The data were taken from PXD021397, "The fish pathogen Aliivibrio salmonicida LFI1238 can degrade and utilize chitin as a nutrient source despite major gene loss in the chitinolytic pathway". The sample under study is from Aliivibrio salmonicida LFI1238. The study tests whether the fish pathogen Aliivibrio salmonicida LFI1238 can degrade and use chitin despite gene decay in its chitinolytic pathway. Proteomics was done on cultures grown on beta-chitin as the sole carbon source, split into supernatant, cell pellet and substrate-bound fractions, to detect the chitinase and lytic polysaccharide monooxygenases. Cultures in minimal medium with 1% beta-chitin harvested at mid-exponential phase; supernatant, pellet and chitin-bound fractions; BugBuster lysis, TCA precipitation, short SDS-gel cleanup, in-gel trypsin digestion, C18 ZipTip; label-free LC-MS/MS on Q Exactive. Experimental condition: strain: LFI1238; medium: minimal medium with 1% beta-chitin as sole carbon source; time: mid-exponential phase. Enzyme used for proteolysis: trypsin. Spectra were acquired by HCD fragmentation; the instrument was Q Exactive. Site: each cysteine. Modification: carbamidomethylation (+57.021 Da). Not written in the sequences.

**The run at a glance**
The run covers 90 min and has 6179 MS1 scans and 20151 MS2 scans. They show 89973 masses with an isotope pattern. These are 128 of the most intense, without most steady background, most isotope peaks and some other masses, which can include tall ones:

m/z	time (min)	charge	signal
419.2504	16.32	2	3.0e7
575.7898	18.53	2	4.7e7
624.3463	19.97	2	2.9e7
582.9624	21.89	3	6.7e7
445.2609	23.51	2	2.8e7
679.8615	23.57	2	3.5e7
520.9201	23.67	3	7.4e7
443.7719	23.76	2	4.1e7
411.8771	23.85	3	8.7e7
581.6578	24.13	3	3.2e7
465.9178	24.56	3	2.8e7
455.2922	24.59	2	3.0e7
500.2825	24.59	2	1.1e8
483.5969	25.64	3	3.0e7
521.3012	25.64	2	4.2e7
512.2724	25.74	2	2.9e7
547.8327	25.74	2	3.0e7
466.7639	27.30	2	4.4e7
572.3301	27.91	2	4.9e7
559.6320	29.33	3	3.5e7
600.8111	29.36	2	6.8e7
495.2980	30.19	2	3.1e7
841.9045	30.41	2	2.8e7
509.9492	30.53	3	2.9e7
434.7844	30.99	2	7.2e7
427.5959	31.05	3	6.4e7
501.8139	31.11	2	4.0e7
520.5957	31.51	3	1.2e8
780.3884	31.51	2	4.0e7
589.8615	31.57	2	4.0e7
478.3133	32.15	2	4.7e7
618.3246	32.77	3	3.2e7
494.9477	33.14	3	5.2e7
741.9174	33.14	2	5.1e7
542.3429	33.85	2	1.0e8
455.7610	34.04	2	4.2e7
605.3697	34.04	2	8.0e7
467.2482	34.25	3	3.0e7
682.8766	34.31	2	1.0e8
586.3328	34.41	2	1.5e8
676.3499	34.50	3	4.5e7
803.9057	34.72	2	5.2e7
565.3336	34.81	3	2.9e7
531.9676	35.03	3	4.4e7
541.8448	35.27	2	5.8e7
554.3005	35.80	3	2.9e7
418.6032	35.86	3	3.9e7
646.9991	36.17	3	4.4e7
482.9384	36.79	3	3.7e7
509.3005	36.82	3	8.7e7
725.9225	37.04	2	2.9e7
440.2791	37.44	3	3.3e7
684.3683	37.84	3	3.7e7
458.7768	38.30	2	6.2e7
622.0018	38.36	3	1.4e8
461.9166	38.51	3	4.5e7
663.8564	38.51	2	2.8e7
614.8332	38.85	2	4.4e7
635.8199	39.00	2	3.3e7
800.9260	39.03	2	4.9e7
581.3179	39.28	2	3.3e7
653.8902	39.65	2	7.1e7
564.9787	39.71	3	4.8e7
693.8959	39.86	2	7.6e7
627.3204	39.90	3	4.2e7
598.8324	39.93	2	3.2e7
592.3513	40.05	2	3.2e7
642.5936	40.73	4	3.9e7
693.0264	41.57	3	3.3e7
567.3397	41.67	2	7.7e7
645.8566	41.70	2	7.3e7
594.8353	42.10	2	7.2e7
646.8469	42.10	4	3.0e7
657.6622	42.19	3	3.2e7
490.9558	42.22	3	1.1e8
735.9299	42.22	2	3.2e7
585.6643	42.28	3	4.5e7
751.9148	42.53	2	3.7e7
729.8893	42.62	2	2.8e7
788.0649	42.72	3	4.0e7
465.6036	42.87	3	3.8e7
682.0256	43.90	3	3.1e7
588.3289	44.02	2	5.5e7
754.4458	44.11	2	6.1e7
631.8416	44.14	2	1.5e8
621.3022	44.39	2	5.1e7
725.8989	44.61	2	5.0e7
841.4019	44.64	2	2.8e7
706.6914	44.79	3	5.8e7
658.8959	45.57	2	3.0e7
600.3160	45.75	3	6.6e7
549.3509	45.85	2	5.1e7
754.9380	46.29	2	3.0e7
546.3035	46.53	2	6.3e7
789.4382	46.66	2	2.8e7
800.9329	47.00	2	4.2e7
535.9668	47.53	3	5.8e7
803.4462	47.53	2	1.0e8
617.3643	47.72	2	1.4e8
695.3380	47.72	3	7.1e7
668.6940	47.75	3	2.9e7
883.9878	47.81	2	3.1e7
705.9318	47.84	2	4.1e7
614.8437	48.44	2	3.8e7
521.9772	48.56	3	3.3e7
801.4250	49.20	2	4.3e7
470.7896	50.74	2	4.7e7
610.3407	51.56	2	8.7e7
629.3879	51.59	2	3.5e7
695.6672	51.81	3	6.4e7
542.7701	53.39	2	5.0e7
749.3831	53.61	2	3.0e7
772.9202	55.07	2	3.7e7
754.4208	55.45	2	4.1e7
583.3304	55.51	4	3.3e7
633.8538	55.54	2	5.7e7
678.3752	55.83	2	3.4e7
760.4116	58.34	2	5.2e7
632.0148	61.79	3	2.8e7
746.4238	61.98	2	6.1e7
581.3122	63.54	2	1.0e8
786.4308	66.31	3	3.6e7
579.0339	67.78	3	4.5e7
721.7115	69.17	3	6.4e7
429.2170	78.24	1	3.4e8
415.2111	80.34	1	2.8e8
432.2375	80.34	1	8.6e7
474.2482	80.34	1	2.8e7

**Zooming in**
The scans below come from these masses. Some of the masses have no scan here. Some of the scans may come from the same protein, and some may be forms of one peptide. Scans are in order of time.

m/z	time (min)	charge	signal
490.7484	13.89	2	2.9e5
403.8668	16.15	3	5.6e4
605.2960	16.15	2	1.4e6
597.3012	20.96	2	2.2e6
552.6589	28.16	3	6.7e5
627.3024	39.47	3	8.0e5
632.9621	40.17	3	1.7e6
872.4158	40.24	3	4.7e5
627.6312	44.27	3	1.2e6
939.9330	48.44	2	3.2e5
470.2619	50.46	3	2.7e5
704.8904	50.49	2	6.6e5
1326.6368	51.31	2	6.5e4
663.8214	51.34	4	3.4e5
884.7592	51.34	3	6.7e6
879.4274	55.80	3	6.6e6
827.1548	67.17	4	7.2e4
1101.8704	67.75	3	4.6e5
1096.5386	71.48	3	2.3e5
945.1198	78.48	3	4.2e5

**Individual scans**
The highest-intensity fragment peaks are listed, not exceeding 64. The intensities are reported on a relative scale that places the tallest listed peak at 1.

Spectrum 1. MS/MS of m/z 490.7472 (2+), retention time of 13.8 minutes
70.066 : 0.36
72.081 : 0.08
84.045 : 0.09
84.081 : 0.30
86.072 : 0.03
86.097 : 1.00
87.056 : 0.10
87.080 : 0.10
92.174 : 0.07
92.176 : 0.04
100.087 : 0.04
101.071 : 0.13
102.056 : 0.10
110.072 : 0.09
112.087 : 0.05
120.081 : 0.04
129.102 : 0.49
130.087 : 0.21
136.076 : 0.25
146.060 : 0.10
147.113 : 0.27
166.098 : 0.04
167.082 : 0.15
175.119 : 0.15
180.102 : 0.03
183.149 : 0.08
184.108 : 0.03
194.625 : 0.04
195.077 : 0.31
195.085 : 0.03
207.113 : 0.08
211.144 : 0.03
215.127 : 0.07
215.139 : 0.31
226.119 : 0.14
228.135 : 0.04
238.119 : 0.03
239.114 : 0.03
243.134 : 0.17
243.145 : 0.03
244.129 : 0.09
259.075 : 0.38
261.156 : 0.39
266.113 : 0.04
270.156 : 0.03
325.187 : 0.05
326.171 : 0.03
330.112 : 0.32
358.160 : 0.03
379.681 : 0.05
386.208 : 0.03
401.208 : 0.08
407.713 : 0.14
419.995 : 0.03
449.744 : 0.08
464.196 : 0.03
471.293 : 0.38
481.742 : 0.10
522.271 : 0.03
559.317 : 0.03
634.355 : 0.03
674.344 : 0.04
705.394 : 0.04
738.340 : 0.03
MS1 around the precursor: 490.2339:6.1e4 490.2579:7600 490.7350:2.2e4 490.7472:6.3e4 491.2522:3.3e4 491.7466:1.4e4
Ion assignments: 147.113 y1, 261.156 y2, 471.293 y4, 634.355 y5, 705.394 y6, 129.102 y1-H2O, 130.087 y1-NH3, 243.145 y2-H2O, 244.129 y2-NH3, 259.075 b2-NH3, 330.112 b3-NH3, 101.071 a1, 481.742 p-H2O^2+, 183.149 internal PI-CO, 211.144 internal PI, 228.135 internal IN, 325.187 internal PIN, 70.066 Imm-P, 84.045 Imm-Q-NH3, 84.081 Imm-K-NH3, 86.097 Imm-L/I, 87.056 Imm-N, 136.076 Imm-Y
Candidate sequences:
  QM(ox)AYPINK, probability 99%
From: Small ribosomal subunit protein bS6 (rpsF, B6EMP6)

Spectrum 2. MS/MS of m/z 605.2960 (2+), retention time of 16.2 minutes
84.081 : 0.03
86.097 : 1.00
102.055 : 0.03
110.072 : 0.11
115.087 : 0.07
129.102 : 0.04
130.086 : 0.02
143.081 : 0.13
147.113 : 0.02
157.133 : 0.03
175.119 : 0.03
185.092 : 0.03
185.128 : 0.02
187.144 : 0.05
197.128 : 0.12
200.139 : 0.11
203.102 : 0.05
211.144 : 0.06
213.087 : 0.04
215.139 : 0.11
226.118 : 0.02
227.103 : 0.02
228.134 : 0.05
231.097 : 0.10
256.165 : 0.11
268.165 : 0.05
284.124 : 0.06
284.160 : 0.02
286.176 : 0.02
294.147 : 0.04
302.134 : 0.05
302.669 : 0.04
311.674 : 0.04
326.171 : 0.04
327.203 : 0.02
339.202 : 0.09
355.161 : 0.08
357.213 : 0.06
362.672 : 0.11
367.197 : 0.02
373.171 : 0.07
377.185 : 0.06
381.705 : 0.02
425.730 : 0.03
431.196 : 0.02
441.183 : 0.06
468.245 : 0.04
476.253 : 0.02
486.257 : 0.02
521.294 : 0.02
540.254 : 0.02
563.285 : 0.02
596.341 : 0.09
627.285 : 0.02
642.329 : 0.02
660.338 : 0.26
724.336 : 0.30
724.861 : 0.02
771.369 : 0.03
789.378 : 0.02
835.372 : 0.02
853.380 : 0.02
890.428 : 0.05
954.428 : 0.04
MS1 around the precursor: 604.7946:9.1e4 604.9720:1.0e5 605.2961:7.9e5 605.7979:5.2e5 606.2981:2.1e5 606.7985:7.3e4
Ion assignments: 147.113 y1, 294.147 y2, 441.183 y3, 540.254 y4, 627.285 y5, 724.336 y6, 362.672 y6^2+, 853.380 y7, 954.428 y8, 143.081 b2, 256.165 b3, 357.213 b4, 486.257 b5, 129.102 y1-H2O, 130.086 y1-NH3, 377.185 y3-CH4SO, 476.253 y4-CH4SO, 563.285 y5-CH4SO, 660.338 y6-CH4SO, 789.378 y7-CH4SO, 835.372 y7-H2O, 890.428 y8-CH4SO, 339.202 b4-H2O, 468.245 b5-H2O, 115.087 a2, 157.133 internal AI-CO, 185.092 internal PS, 185.128 internal AI, 187.144 internal IT-CO, 197.128 internal IT-H2O, 203.102 internal TE-CO, 213.087 internal TE-H2O, 215.139 internal IT, 227.103 internal EP, 231.097 internal TE, 268.165 internal AIT-H2O, 284.160 internal PSV, 286.176 internal AIT, 431.196 internal PSVM(ox), 84.081 Imm-K-NH3, 86.097 Imm-L/I, 102.055 Imm-E
Candidate sequences:
  AAITEPSVM(ox)M(ox)K, probability 99%
From: Small ribosomal subunit protein bS6 (rpsF, B6EMP6)

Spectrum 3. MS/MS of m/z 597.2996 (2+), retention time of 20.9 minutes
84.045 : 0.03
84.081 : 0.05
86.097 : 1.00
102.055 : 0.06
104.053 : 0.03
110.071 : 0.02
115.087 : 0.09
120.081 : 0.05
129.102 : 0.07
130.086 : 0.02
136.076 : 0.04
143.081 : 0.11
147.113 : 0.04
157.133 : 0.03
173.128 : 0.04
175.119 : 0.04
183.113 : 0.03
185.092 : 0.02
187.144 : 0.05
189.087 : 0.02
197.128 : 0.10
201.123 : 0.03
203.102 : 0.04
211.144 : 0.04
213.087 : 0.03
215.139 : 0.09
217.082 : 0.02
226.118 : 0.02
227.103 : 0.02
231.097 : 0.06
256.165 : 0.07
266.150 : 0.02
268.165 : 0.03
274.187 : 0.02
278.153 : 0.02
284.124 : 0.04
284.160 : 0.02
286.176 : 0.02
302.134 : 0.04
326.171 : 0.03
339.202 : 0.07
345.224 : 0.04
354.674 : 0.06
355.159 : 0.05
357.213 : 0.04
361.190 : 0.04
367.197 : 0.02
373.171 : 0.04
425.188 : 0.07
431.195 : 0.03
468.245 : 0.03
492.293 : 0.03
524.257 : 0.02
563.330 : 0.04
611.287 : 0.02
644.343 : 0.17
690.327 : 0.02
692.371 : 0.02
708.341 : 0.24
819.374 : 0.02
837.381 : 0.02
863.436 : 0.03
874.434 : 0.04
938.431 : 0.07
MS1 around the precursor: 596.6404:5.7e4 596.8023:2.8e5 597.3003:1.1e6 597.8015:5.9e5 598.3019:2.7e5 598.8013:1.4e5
Relative to scan 2, the neutral mass is about 15.99 Da lighter. The peaks in common include scan 2's b2, b3, b4 and y1. Moved by the same mass: scan 2's y2 to 278.153, y3 to 425.188, y4 to 524.257, y5 to 611.287, y6 to 708.341.
Ion assignments: 147.113 y1, 278.153 y2, 425.188 y3, 524.257 y4, 611.287 y5, 708.341 y6, 354.674 y6^2+, 837.381 y7, 938.431 y8, 143.081 b2, 256.165 b3, 357.213 b4, 129.102 y1-H2O, 130.086 y1-NH3, 361.190 y3-CH4SO, 644.343 y6-CH4SO, 690.327 y6-H2O, 819.374 y7-H2O, 874.434 y8-CH4SO, 339.202 b4-H2O, 468.245 b5-H2O, 115.087 a2, 185.092 internal PS, 187.144 internal IT-CO, 197.128 internal IT-H2O, 203.102 internal TE-CO, 213.087 internal TE-H2O, 215.139 internal IT, 227.103 internal EP, 231.097 internal TE, 266.150 internal PSV-H2O, 268.165 internal AIT-H2O, 284.160 internal PSV, 286.176 internal AIT, 431.195 internal PSVM(ox), 84.045 Imm-E-H2O, 84.081 Imm-K-NH3, 86.097 Imm-L/I, 102.055 Imm-E, 104.053 Imm-M
Candidate sequences:
  AAITEPSVM(ox)MK, probability 95%
  AAITEPSVMM(ox)K, probability 5%
From: Small ribosomal subunit protein bS6 (rpsF, B6EMP6)

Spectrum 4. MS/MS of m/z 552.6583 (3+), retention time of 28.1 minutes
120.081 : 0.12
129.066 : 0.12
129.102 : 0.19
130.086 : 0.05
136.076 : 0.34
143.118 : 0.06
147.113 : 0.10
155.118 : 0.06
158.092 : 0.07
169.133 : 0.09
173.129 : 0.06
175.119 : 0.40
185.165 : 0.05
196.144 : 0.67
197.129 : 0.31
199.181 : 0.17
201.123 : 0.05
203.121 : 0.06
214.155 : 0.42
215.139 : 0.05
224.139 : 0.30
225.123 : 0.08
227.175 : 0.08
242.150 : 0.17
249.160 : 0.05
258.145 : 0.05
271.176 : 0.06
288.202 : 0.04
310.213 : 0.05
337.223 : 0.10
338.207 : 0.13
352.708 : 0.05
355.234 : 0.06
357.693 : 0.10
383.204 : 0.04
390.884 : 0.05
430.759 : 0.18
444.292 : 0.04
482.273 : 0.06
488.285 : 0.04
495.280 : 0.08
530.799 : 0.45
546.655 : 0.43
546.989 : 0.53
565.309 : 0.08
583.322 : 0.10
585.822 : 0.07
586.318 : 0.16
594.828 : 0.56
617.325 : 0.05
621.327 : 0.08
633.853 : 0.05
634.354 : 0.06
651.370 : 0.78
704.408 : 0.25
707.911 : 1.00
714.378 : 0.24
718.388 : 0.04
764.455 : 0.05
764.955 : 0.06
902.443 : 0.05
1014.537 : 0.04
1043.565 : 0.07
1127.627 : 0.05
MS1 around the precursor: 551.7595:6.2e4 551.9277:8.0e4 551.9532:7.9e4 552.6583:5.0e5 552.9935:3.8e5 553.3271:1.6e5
Ion assignments: 175.119 y1, 288.202 y2, 444.292 y4, 704.408 y6, 352.708 y6^2+, 430.759 y7^2+, 495.280 y8^2+, 530.799 y9^2+, 594.828 y10^2+, 651.370 y11^2+, 707.911 y12^2+, 764.455 y13^2+, 242.150 b2, 355.234 b3, 158.092 y1-NH3, 271.176 y2-NH3, 1043.565 y9-NH3, 585.822 y10-H2O^2+, 586.318 y10-NH3^2+, 224.139 b2-H2O, 225.123 b2-NH3, 337.223 b3-H2O, 338.207 b3-NH3, 214.155 a2, 546.655 p-H2O^3+, 199.181 internal II-CO, 227.175 internal II, 383.204 internal ERP, 136.076 Imm-Y, 546.989 p-H2O^3+ 13C, 764.955 y13^2+ 13C
Candidate sequences:
  QIILQAERPYGVIR, probability 99%
From: beta-N-acetylhexosaminidase (VSAL_I2989, B6EGV7)

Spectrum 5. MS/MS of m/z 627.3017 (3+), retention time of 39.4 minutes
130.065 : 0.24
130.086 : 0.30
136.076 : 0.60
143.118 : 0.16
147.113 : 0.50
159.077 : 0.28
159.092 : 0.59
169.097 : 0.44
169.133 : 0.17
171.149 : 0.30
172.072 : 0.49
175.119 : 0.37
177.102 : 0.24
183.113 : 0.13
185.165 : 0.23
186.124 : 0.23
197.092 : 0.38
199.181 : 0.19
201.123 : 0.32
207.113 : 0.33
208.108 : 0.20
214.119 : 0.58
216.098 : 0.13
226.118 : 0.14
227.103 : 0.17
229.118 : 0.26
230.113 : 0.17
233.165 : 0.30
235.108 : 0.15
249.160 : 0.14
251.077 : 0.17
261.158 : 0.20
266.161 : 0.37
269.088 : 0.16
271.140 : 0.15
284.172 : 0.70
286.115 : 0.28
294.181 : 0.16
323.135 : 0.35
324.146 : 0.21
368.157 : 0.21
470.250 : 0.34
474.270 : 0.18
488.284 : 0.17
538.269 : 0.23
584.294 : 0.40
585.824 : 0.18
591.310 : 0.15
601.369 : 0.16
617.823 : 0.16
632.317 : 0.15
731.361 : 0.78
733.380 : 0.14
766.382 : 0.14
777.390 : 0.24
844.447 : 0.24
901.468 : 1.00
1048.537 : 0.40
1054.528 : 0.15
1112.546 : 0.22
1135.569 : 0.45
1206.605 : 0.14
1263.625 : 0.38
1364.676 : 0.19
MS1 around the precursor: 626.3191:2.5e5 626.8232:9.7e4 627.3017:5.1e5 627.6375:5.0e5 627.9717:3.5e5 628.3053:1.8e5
Ion assignments: 147.113 y1, 284.172 y2, 470.250 y3, 584.294 y4, 731.361 y5, 844.447 y6, 901.468 y7, 1048.537 y8, 1135.569 y9, 1206.605 y10, 1263.625 y11, 632.317 y11^2+, 1364.676 y12, 214.119 b2, 271.140 b3, 130.086 y1-NH3, 266.161 y2-H2O, 197.092 b2-NH3, 368.157 b4-NH3, 186.124 a2, 159.077 internal TG, 172.072 internal NG, 207.113 internal SF-CO, 216.098 internal GAS, 230.113 internal TGA, 233.165 internal LF-CO, 235.108 internal SF, 261.158 internal LF, 286.115 internal NGN, 324.146 internal WH, 159.092 Imm-W
Candidate sequences:
  VNGNMTGASFGLFNWHK, probability 99%
From: Exported protein (VSAL_I2450, B6EK80)

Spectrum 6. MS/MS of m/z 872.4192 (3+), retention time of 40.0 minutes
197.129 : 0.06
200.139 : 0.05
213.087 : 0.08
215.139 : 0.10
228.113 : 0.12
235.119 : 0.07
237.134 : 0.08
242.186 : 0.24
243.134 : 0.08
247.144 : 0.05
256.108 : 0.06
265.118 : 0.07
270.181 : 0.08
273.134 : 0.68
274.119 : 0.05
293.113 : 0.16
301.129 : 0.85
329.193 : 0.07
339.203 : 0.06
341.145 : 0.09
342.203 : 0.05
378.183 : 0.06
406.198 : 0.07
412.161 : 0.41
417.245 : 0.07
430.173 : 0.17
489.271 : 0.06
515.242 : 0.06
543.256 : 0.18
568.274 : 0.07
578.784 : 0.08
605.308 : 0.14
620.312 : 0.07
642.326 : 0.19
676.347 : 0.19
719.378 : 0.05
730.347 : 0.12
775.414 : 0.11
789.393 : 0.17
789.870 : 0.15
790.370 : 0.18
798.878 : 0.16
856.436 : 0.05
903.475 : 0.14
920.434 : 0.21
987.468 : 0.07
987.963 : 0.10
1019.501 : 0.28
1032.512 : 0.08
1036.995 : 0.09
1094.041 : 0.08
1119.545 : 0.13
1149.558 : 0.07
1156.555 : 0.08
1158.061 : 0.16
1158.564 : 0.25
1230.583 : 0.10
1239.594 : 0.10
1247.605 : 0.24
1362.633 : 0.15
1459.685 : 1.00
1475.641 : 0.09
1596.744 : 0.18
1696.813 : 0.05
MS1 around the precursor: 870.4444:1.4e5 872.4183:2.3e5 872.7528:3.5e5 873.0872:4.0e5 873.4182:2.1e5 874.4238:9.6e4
Ion assignments: 417.245 y3, 605.308 y5, 676.347 y6, 775.414 y7, 903.475 y8, 1032.512 y9, 1119.545 y10, 1247.605 y11, 1362.633 y12, 1459.685 y13, 730.347 y13^2+, 1596.744 y14, 798.878 y14^2+, 987.468 y17^2+, 1036.995 y18^2+, 1158.061 y20^2+, 1239.594 y21^2+, 301.129 b2, 430.173 b3, 543.256 b4, 642.326 b5, 789.393 b6, 920.434 b7, 1019.501 b8, 1156.555 b9, 578.784 b9^2+, 1230.583 y11-NH3, 789.870 y14-H2O^2+, 790.370 y14-NH3^2+, 1149.558 y20-NH3^2+, 412.161 b3-H2O, 273.134 a2, 213.087 internal PD, 215.139 internal EI-CO, 235.119 internal HP, 237.134 internal VH, 243.134 internal EI, 247.144 internal VF, 265.118 internal YE-CO, 293.113 internal YE, 341.145 internal PDQ, 342.203 internal EIV, 378.183 internal VFM, 406.198 internal YEI, 489.271 internal EIVF, 515.242 internal FMVH, 987.963 y17^2+ 13C, 1158.564 y20^2+ 13C
Candidate sequences:
  HYEIVFMVHPDQSEQVAGMIER, probability 99%
From: Small ribosomal subunit protein bS6 (rpsF, B6EMP6)

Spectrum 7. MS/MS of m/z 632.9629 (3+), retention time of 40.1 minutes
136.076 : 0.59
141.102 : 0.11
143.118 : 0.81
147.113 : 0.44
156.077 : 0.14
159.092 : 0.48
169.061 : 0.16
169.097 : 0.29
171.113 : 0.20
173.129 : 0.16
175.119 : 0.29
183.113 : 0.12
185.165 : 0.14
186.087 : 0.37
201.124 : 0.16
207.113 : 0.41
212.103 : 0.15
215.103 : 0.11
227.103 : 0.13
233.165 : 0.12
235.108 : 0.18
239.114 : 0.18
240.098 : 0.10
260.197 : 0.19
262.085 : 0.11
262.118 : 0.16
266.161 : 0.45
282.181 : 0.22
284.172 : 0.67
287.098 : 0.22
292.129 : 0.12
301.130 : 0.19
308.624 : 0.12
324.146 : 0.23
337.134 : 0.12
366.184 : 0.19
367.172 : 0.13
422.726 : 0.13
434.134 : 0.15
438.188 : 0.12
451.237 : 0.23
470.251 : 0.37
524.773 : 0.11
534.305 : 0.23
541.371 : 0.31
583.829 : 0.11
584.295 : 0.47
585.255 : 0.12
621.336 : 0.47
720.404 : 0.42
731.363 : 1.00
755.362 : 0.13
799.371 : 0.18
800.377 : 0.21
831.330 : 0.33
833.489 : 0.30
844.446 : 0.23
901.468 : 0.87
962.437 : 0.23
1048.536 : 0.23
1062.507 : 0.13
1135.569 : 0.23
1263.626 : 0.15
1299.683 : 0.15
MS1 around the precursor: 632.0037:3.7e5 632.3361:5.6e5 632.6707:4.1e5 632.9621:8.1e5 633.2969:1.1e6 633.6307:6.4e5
Against scan 5, this peptide measures about 16.98 Da heavier. Recurring here: scan 5's y3, y4, y5, y6, y7, y8, y9 and y11.
Ion assignments: 147.113 y1, 284.172 y2, 470.251 y3, 584.295 y4, 731.363 y5, 366.184 y5^2+, 844.446 y6, 422.726 y6^2+, 901.468 y7, 451.237 y7^2+, 1048.536 y8, 524.773 y8^2+, 1135.569 y9, 1263.626 y11, 215.103 b2, 266.161 y2-H2O, 831.330 b9-H2O, 287.098 internal N(deam)GN, 292.129 internal SFG, 434.134 internal N(deam)GNM(ox), 438.188 internal NWH, 585.255 internal FNWH, 159.092 Imm-W
Candidate sequences:
  VN(deam)GNM(ox)TGASFGLFNWHK, probability 99%
From: Exported protein (VSAL_I2450, B6EK80)

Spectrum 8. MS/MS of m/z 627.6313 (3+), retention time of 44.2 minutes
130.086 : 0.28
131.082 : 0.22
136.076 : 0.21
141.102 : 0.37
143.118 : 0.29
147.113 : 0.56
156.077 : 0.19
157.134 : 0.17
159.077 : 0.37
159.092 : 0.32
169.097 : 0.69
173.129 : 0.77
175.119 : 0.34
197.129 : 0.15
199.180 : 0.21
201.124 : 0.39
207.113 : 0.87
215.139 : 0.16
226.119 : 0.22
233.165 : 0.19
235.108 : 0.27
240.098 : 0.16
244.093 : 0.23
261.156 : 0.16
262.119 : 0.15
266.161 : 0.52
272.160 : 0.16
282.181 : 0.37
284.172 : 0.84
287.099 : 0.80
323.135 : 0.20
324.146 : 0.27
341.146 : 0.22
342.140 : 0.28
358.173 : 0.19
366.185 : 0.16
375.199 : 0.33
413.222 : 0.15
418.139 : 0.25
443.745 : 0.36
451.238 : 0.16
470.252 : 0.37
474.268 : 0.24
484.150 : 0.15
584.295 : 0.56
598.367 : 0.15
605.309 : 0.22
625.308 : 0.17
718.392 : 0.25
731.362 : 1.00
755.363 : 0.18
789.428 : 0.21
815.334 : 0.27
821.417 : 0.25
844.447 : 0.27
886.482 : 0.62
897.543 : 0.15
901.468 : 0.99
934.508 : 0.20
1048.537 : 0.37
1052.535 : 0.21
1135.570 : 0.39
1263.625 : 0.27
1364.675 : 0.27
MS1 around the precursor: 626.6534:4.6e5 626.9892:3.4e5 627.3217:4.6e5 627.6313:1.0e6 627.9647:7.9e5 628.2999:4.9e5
Compared with scan 5, the neutral mass is about 0.99 Da heavier. Shared peaks include scan 5's y4, y5, y6, y7, y8, y9, y11 and y12.
Ion assignments: 147.113 y1, 284.172 y2, 470.252 y3, 584.295 y4, 731.362 y5, 366.185 y5^2+, 844.447 y6, 901.468 y7, 451.238 y7^2+, 1048.537 y8, 1135.570 y9, 1263.625 y11, 1364.675 y12, 130.086 y1-NH3, 266.161 y2-H2O, 815.334 b9-H2O, 287.099 internal N(deam)GN, 418.139 internal N(deam)GNM, 159.092 Imm-W
Candidate sequences:
  VN(deam)GNMTGASFGLFNWHK, probability 95%
From: Exported protein (VSAL_I2450, B6EK80)

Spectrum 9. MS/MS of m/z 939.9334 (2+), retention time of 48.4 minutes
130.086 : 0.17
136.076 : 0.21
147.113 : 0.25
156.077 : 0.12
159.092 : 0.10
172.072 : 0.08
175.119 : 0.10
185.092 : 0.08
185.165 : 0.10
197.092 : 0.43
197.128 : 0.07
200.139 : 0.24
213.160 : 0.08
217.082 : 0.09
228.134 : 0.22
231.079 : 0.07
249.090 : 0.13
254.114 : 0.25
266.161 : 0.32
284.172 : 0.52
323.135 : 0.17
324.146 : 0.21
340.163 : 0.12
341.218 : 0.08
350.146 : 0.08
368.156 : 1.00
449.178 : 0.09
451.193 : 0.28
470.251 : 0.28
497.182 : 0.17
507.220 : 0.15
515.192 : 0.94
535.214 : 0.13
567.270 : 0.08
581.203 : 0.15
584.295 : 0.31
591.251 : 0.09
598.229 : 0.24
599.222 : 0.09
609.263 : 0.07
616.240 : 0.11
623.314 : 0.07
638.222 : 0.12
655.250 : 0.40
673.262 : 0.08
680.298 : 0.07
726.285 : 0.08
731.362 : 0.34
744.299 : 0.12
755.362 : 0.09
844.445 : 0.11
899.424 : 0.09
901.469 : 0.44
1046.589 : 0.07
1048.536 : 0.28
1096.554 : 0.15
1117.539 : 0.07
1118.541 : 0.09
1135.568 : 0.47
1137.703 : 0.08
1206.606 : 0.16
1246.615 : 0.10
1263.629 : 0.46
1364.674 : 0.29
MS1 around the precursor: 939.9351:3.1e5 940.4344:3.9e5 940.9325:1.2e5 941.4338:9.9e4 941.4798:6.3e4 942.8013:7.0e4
Compared with scan 5, this peptide measures about 1.03 Da lighter. Shared peaks include scan 5's y5, y6, y7, y8, y9, y10, y11 and y12.
Ion assignments: 147.113 y1, 284.172 y2, 470.251 y3, 584.295 y4, 731.362 y5, 844.445 y6, 901.469 y7, 1048.536 y8, 1135.568 y9, 1206.606 y10, 1263.629 y11, 1364.674 y12, 197.092 b2, 254.114 b3, 368.156 b4, 515.192 b5, 616.240 b6, 673.262 b7, 744.299 b8, 130.086 y1-NH3, 266.161 y2-H2O, 567.270 y4-NH3, 1118.541 y9-NH3, 623.314 y11-H2O^2+, 350.146 b4-H2O, 451.193 b5-CH4SO, 497.182 b5-H2O, 598.229 b6-H2O, 609.263 b7-CH4SO, 655.250 b7-H2O, 680.298 b8-CH4SO, 726.285 b8-H2O, 340.163 a4, 172.072 internal GN, 231.079 internal M(ox)T-H2O, 249.090 internal M(ox)T, 324.146 internal WH, 159.092 Imm-W
Candidate sequences:
  VN(-nh3)GNM(ox)TGASFGLFNWHK, probability 75%
  anything else, probability 25%
From: Exported protein (VSAL_I2450, B6EK80), if the peptide is right

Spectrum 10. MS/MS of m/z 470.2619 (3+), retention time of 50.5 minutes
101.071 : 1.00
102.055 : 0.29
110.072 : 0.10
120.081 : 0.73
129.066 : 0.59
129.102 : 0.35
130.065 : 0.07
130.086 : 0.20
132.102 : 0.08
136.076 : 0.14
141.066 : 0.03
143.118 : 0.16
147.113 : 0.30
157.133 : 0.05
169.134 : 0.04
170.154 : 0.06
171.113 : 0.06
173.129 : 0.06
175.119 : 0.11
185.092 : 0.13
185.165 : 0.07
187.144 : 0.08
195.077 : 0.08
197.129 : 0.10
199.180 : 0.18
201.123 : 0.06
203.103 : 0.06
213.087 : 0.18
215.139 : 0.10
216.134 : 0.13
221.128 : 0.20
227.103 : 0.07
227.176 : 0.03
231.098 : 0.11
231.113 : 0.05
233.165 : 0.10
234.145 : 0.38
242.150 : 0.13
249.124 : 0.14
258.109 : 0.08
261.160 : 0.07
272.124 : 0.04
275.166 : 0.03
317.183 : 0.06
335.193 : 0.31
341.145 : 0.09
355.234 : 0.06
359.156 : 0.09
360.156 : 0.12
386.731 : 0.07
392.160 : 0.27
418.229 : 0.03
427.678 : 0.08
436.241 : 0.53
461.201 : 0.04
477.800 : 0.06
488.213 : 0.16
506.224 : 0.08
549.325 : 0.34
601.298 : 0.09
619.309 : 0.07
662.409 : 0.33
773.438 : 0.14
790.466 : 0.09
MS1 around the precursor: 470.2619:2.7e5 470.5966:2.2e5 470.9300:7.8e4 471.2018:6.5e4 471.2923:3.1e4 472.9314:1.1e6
Ion assignments: 147.113 y1, 234.145 y2, 335.193 y3, 436.241 y4, 549.325 y5, 275.166 y5^2+, 662.409 y6, 790.466 y7, 129.066 b2, 258.109 b3, 359.156 b4, 506.224 b5, 619.309 b6, 129.102 y1-H2O, 130.086 y1-NH3, 216.134 y2-H2O, 317.183 y3-H2O, 418.229 y4-H2O, 773.438 y7-NH3, 386.731 y7-H2O^2+, 341.145 b4-H2O, 488.213 b5-H2O, 601.298 b6-H2O, 101.071 a2, 185.092 internal TT-H2O, 187.144 internal IT-CO, 197.129 internal IT-H2O, 199.180 internal LI-CO, 203.103 internal TT, 213.087 internal ET-H2O, 215.139 internal IT, 221.128 internal TF-CO, 227.176 internal LI, 231.098 internal ET, 231.113 internal TF-H2O, 233.165 internal FL-CO, 242.150 internal LQ, 249.124 internal TF, 261.160 internal FL, 355.234 internal LQL, 102.055 Imm-E, 120.081 Imm-F
Candidate sequences:
  GAETFLQLITTSK, probability 99%
From: beta-N-acetylhexosaminidase (VSAL_I2989, B6EGV7)

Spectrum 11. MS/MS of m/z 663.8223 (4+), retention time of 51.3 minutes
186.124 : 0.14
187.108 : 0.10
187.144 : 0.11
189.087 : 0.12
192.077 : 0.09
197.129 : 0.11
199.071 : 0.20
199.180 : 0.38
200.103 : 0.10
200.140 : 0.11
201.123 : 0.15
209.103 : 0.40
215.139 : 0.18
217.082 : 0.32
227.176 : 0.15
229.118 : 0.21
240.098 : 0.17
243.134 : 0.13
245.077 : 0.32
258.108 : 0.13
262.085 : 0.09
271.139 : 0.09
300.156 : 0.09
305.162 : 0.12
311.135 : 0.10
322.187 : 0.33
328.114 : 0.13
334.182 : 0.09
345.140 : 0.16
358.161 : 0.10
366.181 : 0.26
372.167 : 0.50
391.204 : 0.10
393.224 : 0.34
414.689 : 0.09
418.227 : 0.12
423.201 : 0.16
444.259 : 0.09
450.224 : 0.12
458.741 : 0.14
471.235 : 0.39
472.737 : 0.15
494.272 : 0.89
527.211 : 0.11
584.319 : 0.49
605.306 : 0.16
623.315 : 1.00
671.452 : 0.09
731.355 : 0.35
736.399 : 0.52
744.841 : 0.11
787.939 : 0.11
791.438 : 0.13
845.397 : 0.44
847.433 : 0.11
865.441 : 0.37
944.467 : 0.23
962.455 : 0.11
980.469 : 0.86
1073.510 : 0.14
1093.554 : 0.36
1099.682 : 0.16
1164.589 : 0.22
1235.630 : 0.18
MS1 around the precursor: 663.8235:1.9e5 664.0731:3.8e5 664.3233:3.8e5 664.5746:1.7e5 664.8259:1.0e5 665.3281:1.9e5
Ion assignments: 322.187 y2, 393.224 y3, 494.272 y4, 623.315 y5, 736.399 y6, 865.441 y7, 980.469 y8, 1093.554 y9, 1164.589 y10, 1235.630 y11, 209.103 b2, 372.167 b3, 471.235 b4, 584.319 b5, 731.355 b6, 366.181 b6^2+, 845.397 b7, 423.201 b7^2+, 944.467 b8, 472.737 b8^2+, 1073.510 b9, 744.841 b13^2+, 305.162 y2-NH3, 605.306 y5-H2O, 847.433 y7-H2O, 962.455 y8-H2O, 414.689 b7-NH3^2+, 189.087 internal ES-CO, 199.071 internal ES-H2O, 200.103 internal QA, 201.123 internal VE-CO, 215.139 internal EL-CO, 217.082 internal ES, 229.118 internal VE, 240.098 internal EQ-H2O, 243.134 internal EL, 245.077 internal DE, 258.108 internal EQ, 262.085 internal M(ox)N, 271.139 internal QAA, 300.156 internal AID, 345.140 internal SEQ, 358.161 internal IDE
Candidate sequences:
  AHYVLM(ox)NVESEQAAIDELETAFR, probability 99%
From: Small ribosomal subunit protein bS6 (rpsF, B6EMP6)

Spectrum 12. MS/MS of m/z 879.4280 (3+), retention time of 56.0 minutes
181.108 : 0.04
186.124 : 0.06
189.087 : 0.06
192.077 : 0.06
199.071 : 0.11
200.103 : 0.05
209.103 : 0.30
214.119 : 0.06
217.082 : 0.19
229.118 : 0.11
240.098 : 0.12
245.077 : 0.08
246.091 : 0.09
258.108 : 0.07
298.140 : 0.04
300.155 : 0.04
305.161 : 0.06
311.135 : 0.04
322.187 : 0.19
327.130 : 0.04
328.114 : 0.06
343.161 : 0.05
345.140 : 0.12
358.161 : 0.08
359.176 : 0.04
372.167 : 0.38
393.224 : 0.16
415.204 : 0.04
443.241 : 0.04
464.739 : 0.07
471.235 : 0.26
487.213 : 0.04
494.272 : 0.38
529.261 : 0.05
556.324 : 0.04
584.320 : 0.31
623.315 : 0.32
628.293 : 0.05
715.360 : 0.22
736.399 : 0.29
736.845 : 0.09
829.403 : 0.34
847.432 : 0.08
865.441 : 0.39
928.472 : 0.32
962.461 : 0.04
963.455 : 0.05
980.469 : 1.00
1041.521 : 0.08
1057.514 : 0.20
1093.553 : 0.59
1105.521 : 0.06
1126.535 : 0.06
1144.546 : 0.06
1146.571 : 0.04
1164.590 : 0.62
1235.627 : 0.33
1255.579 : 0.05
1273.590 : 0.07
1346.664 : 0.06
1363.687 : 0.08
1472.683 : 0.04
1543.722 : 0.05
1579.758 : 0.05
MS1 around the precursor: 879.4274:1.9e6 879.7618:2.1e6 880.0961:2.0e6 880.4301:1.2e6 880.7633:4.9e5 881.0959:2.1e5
Against scan 11, this peptide measures about 16.00 Da lighter. Recurring here: scan 11's y4, y5, y6, y7, y8, y9, y10 and y11. Shifted by that mass, divided by the ion's charge: scan 11's b6 to 715.360, b7 to 829.403, b7^2+ to 415.204, b8 to 928.472, b8^2+ to 464.739.
Ion assignments: 322.187 y2, 393.224 y3, 494.272 y4, 623.315 y5, 736.399 y6, 865.441 y7, 980.469 y8, 1093.553 y9, 1164.590 y10, 1235.627 y11, 1363.687 y12, 1579.758 y14, 209.103 b2, 372.167 b3, 471.235 b4, 584.320 b5, 715.360 b6, 829.403 b7, 415.204 b7^2+, 928.472 b8, 464.739 b8^2+, 1057.514 b9, 529.261 b9^2+, 1144.546 b10, 1273.590 b11, 1472.683 b13, 736.845 b13^2+, 1543.722 b14, 305.161 y2-NH3, 847.432 y7-H2O, 962.461 y8-H2O, 1146.571 y10-H2O, 1346.664 y12-NH3, 1126.535 b10-H2O, 1255.579 b11-H2O, 628.293 b11-H2O^2+, 181.108 a2, 443.241 a4, 556.324 a5, 186.124 internal NV-CO, 189.087 internal ES-CO, 199.071 internal ES-H2O, 200.103 internal QA, 214.119 internal NV, 217.082 internal ES, 229.118 internal VE, 240.098 internal EQ-H2O, 245.077 internal DE, 246.091 internal MN, 258.108 internal EQ, 300.155 internal AID, 327.130 internal SEQ-H2O, 343.161 internal NVE, 345.140 internal SEQ, 358.161 internal IDE, 359.176 internal LMN
Candidate sequences:
  AHYVLMNVESEQAAIDELETAFR, probability 99%
From: Small ribosomal subunit protein bS6 (rpsF, B6EMP6)

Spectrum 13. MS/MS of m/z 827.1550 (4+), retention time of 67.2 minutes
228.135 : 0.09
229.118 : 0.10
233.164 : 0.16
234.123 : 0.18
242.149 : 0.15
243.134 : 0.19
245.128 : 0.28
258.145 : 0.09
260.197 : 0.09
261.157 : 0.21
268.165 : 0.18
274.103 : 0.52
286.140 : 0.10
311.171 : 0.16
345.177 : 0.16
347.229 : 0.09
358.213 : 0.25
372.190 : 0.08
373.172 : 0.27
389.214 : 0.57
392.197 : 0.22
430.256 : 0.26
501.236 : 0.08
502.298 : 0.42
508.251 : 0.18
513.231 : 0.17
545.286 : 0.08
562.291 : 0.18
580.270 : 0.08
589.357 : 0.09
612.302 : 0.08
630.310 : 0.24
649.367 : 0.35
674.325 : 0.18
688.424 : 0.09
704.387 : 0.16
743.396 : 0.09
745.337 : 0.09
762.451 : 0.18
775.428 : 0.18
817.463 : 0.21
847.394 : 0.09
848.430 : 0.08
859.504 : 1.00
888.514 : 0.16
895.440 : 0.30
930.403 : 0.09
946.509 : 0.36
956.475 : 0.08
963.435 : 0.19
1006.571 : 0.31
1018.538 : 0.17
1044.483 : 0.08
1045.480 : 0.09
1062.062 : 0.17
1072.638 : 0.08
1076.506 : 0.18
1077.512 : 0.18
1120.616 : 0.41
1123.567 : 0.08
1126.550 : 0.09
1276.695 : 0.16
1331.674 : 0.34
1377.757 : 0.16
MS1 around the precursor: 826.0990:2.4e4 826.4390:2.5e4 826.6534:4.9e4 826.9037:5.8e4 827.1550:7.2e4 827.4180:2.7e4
Ion assignments: 261.157 y2, 389.214 y4, 502.298 y5, 649.367 y6, 762.451 y7, 859.504 y8, 430.256 y8^2+, 1006.571 y9, 1120.616 y10, 1276.695 y12, 1377.757 y13, 274.103 b3, 373.172 b4, 630.310 b7, 745.337 b8, 963.435 b10, 372.190 y4-NH3, 513.231 b6-H2O, 612.302 b7-H2O, 345.177 a4, 228.135 internal NL, 242.149 internal ALG, 245.128 internal FP, 258.145 internal VTG, 358.213 internal FPL
Candidate sequences:
  TGDVTGVDFALGM(ox)SESDNLTGVNFPLFIGANK at M+3, probability 95%
  TGDVTGVDFALGM(ox)SESDN(deam)LTGVNFPLFIGANK at M+2, probability 5%
From: Exported protein (VSAL_I2450, B6EK80)

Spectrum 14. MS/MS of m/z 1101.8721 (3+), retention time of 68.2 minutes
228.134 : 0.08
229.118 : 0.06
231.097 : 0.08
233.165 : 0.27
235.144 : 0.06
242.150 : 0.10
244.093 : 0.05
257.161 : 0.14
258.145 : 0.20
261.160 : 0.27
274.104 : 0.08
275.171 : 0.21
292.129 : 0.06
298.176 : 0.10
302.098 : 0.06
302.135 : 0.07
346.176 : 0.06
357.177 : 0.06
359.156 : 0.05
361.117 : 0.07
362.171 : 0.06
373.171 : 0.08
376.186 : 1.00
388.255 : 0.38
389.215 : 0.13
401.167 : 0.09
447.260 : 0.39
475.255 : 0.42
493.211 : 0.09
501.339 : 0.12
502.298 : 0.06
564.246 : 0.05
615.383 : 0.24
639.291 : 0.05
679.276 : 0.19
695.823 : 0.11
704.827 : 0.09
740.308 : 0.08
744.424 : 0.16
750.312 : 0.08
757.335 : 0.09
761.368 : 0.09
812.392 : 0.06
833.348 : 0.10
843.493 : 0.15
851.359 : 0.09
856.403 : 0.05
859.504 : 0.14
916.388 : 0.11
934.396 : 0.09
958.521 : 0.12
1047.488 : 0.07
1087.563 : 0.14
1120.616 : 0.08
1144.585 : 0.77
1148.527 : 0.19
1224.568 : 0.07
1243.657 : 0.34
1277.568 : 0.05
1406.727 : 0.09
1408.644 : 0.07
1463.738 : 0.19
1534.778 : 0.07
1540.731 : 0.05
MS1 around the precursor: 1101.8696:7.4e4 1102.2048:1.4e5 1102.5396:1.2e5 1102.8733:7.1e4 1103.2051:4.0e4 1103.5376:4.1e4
Ion assignments: 389.215 y4, 502.298 y5, 859.504 y8, 1120.616 y10, 274.104 b3, 373.171 b4
Candidate sequences:
  TGDVTGVDFALGM(ox)SESDNLTGVNFPLFIGANK at M+1, probability 55%
  anything else, probability 45%
From: Exported protein (VSAL_I2450, B6EK80), if the peptide is right

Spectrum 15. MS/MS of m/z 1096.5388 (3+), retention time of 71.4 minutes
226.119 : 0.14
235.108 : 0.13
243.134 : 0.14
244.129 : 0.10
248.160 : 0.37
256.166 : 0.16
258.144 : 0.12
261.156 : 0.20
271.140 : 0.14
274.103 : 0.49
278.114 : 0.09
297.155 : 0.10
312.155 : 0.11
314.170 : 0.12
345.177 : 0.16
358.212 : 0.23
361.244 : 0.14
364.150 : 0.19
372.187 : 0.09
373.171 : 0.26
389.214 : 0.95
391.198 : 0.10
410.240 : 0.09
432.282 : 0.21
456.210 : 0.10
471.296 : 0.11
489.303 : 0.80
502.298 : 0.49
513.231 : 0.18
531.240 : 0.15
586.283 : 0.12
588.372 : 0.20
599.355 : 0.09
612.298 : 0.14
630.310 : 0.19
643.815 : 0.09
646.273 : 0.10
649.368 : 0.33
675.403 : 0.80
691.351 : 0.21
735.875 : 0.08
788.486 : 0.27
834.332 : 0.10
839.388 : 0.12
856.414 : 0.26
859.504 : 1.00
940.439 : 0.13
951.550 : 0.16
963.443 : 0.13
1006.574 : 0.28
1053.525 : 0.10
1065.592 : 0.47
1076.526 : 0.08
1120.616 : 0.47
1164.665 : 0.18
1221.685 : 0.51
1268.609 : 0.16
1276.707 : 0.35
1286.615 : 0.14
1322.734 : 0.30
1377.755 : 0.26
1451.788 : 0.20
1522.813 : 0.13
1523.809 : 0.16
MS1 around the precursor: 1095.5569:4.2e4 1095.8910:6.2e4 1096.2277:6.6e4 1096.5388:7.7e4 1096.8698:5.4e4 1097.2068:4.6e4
Ion assignments: 261.156 y2, 389.214 y4, 502.298 y5, 649.368 y6, 859.504 y8, 1006.574 y9, 1120.616 y10, 1276.707 y12, 1377.755 y13, 274.103 b3, 373.171 b4, 531.240 b6, 630.310 b7, 963.443 b10, 1076.526 b11, 244.129 y2-NH3, 372.187 y4-NH3, 456.210 b5-H2O, 513.231 b6-H2O, 612.298 b7-H2O, 345.177 a4, 258.144 internal VTG, 271.140 internal GVN, 358.212 internal FPL, 471.296 internal PLFI, 599.355 internal PLFIGA
Candidate sequences:
  TGDVTGVDFALGMSESDNLTGVNFPLFIGANK at M+1, probability 85%
  anything else, probability 15%
From: Exported protein (VSAL_I2450, B6EK80)

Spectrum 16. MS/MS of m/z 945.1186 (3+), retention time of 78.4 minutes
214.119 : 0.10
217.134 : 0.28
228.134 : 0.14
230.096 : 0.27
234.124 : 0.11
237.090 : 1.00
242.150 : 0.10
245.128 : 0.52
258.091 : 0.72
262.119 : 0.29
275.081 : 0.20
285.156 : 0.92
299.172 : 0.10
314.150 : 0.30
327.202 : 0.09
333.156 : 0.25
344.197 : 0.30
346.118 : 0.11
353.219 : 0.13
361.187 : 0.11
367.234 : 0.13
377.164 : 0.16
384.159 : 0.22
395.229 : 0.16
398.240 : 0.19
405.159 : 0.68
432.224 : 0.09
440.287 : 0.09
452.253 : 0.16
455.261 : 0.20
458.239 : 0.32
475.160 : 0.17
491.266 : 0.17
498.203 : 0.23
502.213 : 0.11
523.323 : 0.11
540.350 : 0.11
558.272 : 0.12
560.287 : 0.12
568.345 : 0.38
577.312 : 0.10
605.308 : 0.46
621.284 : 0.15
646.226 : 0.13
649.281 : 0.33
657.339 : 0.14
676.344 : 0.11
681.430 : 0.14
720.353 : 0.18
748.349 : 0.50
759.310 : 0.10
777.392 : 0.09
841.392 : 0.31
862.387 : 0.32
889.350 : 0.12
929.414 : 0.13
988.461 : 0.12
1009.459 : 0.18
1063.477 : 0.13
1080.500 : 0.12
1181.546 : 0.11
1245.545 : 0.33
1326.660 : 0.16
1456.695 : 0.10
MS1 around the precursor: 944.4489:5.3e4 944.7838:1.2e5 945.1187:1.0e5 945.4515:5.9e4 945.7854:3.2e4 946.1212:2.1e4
Ion assignments: 237.090 y2, 384.159 y3, 498.203 y4, 841.392 y7, 988.461 y8, 1245.545 y10, 285.156 b3, 398.240 b4, 455.261 b5, 568.345 b6, 681.430 b7, 777.392 y7-CH4SO, 1181.546 y10-CH4SO, 1456.695 b14-NH3, 540.350 a6, 299.172 internal QIG, 333.156 internal NFA, 344.197 internal PFV, 346.118 internal NCA, 361.187 internal FVN, 405.159 internal PCF, 432.224 internal NGFL, 458.239 internal PFVN, 475.160 internal NCAE, 491.266 internal FPFV, 502.213 internal PCFP, 605.308 internal PFVNF, 649.281 internal PCFPF, 676.344 internal PFVNFA, 748.349 internal PCFPFV
Candidate sequences:
  GVQIGLINCAENGFLPCFPFVNFAM(ox) at M+2, probability 85%
  GVQIGLINCAEN(deam)GFLPCFPFVNFAM(ox) at M+1, probability 10%
From: Exported protein (VSAL_I2450, B6EK80)

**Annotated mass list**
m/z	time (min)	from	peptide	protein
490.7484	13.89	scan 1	QM(ox)AYPINK	rpsF
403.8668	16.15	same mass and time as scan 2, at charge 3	AAITEPSVM(ox)M(ox)K	rpsF
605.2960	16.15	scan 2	AAITEPSVM(ox)M(ox)K	rpsF
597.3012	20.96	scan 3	AAITEPSVM(ox)MK (site uncertain)	rpsF
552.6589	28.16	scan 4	QIILQAERPYGVIR	beta-N-acetylhexosaminidase (B6EGV7)
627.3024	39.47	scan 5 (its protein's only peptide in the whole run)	VNGNMTGASFGLFNWHK	Exported protein (B6EK80) (rests on one peptide)
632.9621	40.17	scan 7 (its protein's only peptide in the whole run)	VN(deam)GNM(ox)TGASFGLFNWHK	Exported protein (B6EK80) (rests on one peptide)
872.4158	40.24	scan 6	HYEIVFMVHPDQSEQVAGMIER	rpsF
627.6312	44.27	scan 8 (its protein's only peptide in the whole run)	VN(deam)GNMTGASFGLFNWHK	Exported protein (B6EK80) (rests on one peptide)
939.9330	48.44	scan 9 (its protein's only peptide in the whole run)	VN(-nh3)GNM(ox)TGASFGLFNWHK (uncertain)	Exported protein (B6EK80), if the peptide is right (rests on one peptide)
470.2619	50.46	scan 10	GAETFLQLITTSK	beta-N-acetylhexosaminidase (B6EGV7)
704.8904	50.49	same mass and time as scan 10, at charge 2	GAETFLQLITTSK	beta-N-acetylhexosaminidase (B6EGV7)
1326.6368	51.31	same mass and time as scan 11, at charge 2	AHYVLM(ox)NVESEQAAIDELETAFR	rpsF
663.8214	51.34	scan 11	AHYVLM(ox)NVESEQAAIDELETAFR	rpsF
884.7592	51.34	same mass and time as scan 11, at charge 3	AHYVLM(ox)NVESEQAAIDELETAFR	rpsF
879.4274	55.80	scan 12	AHYVLMNVESEQAAIDELETAFR	rpsF
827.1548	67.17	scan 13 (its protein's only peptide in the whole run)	TGDVTGVDFALGM(ox)SESDNLTGVNFPLFIGANK at M+3	Exported protein (B6EK80) (rests on one peptide)
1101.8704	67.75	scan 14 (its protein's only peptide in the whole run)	TGDVTGVDFALGM(ox)SESDNLTGVNFPLFIGANK at M+1 (uncertain)	Exported protein (B6EK80), if the peptide is right (rests on one peptide)
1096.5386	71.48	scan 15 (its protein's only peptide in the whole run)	TGDVTGVDFALGMSESDNLTGVNFPLFIGANK at M+1	Exported protein (B6EK80) (rests on one peptide)
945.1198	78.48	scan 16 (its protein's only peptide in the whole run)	GVQIGLINCAENGFLPCFPFVNFAM(ox) at M+2	Exported protein (B6EK80) (rests on one peptide)

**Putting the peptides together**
- Scans 1, 2, 3, 6, 11 and 12: 4 peptides of Small ribosomal subunit protein bS6 (rpsF, B6EMP6). These scans cover residues 3-24, 46-53, 57-79 and 94-104 of its 126 residues.
- Scans 4 and 10: 2 peptides of beta-N-acetylhexosaminidase (VSAL_I2989, B6EGV7). These scans cover residues 123-149 of its 807 residues.
- Scans 5, 7, 8, 13, 15 and 16: 3 peptides of Exported protein (VSAL_I2450, B6EK80). These scans cover residues 59-107 and 167-191 of its 191 residues. Scans 9 and 14 may belong here too.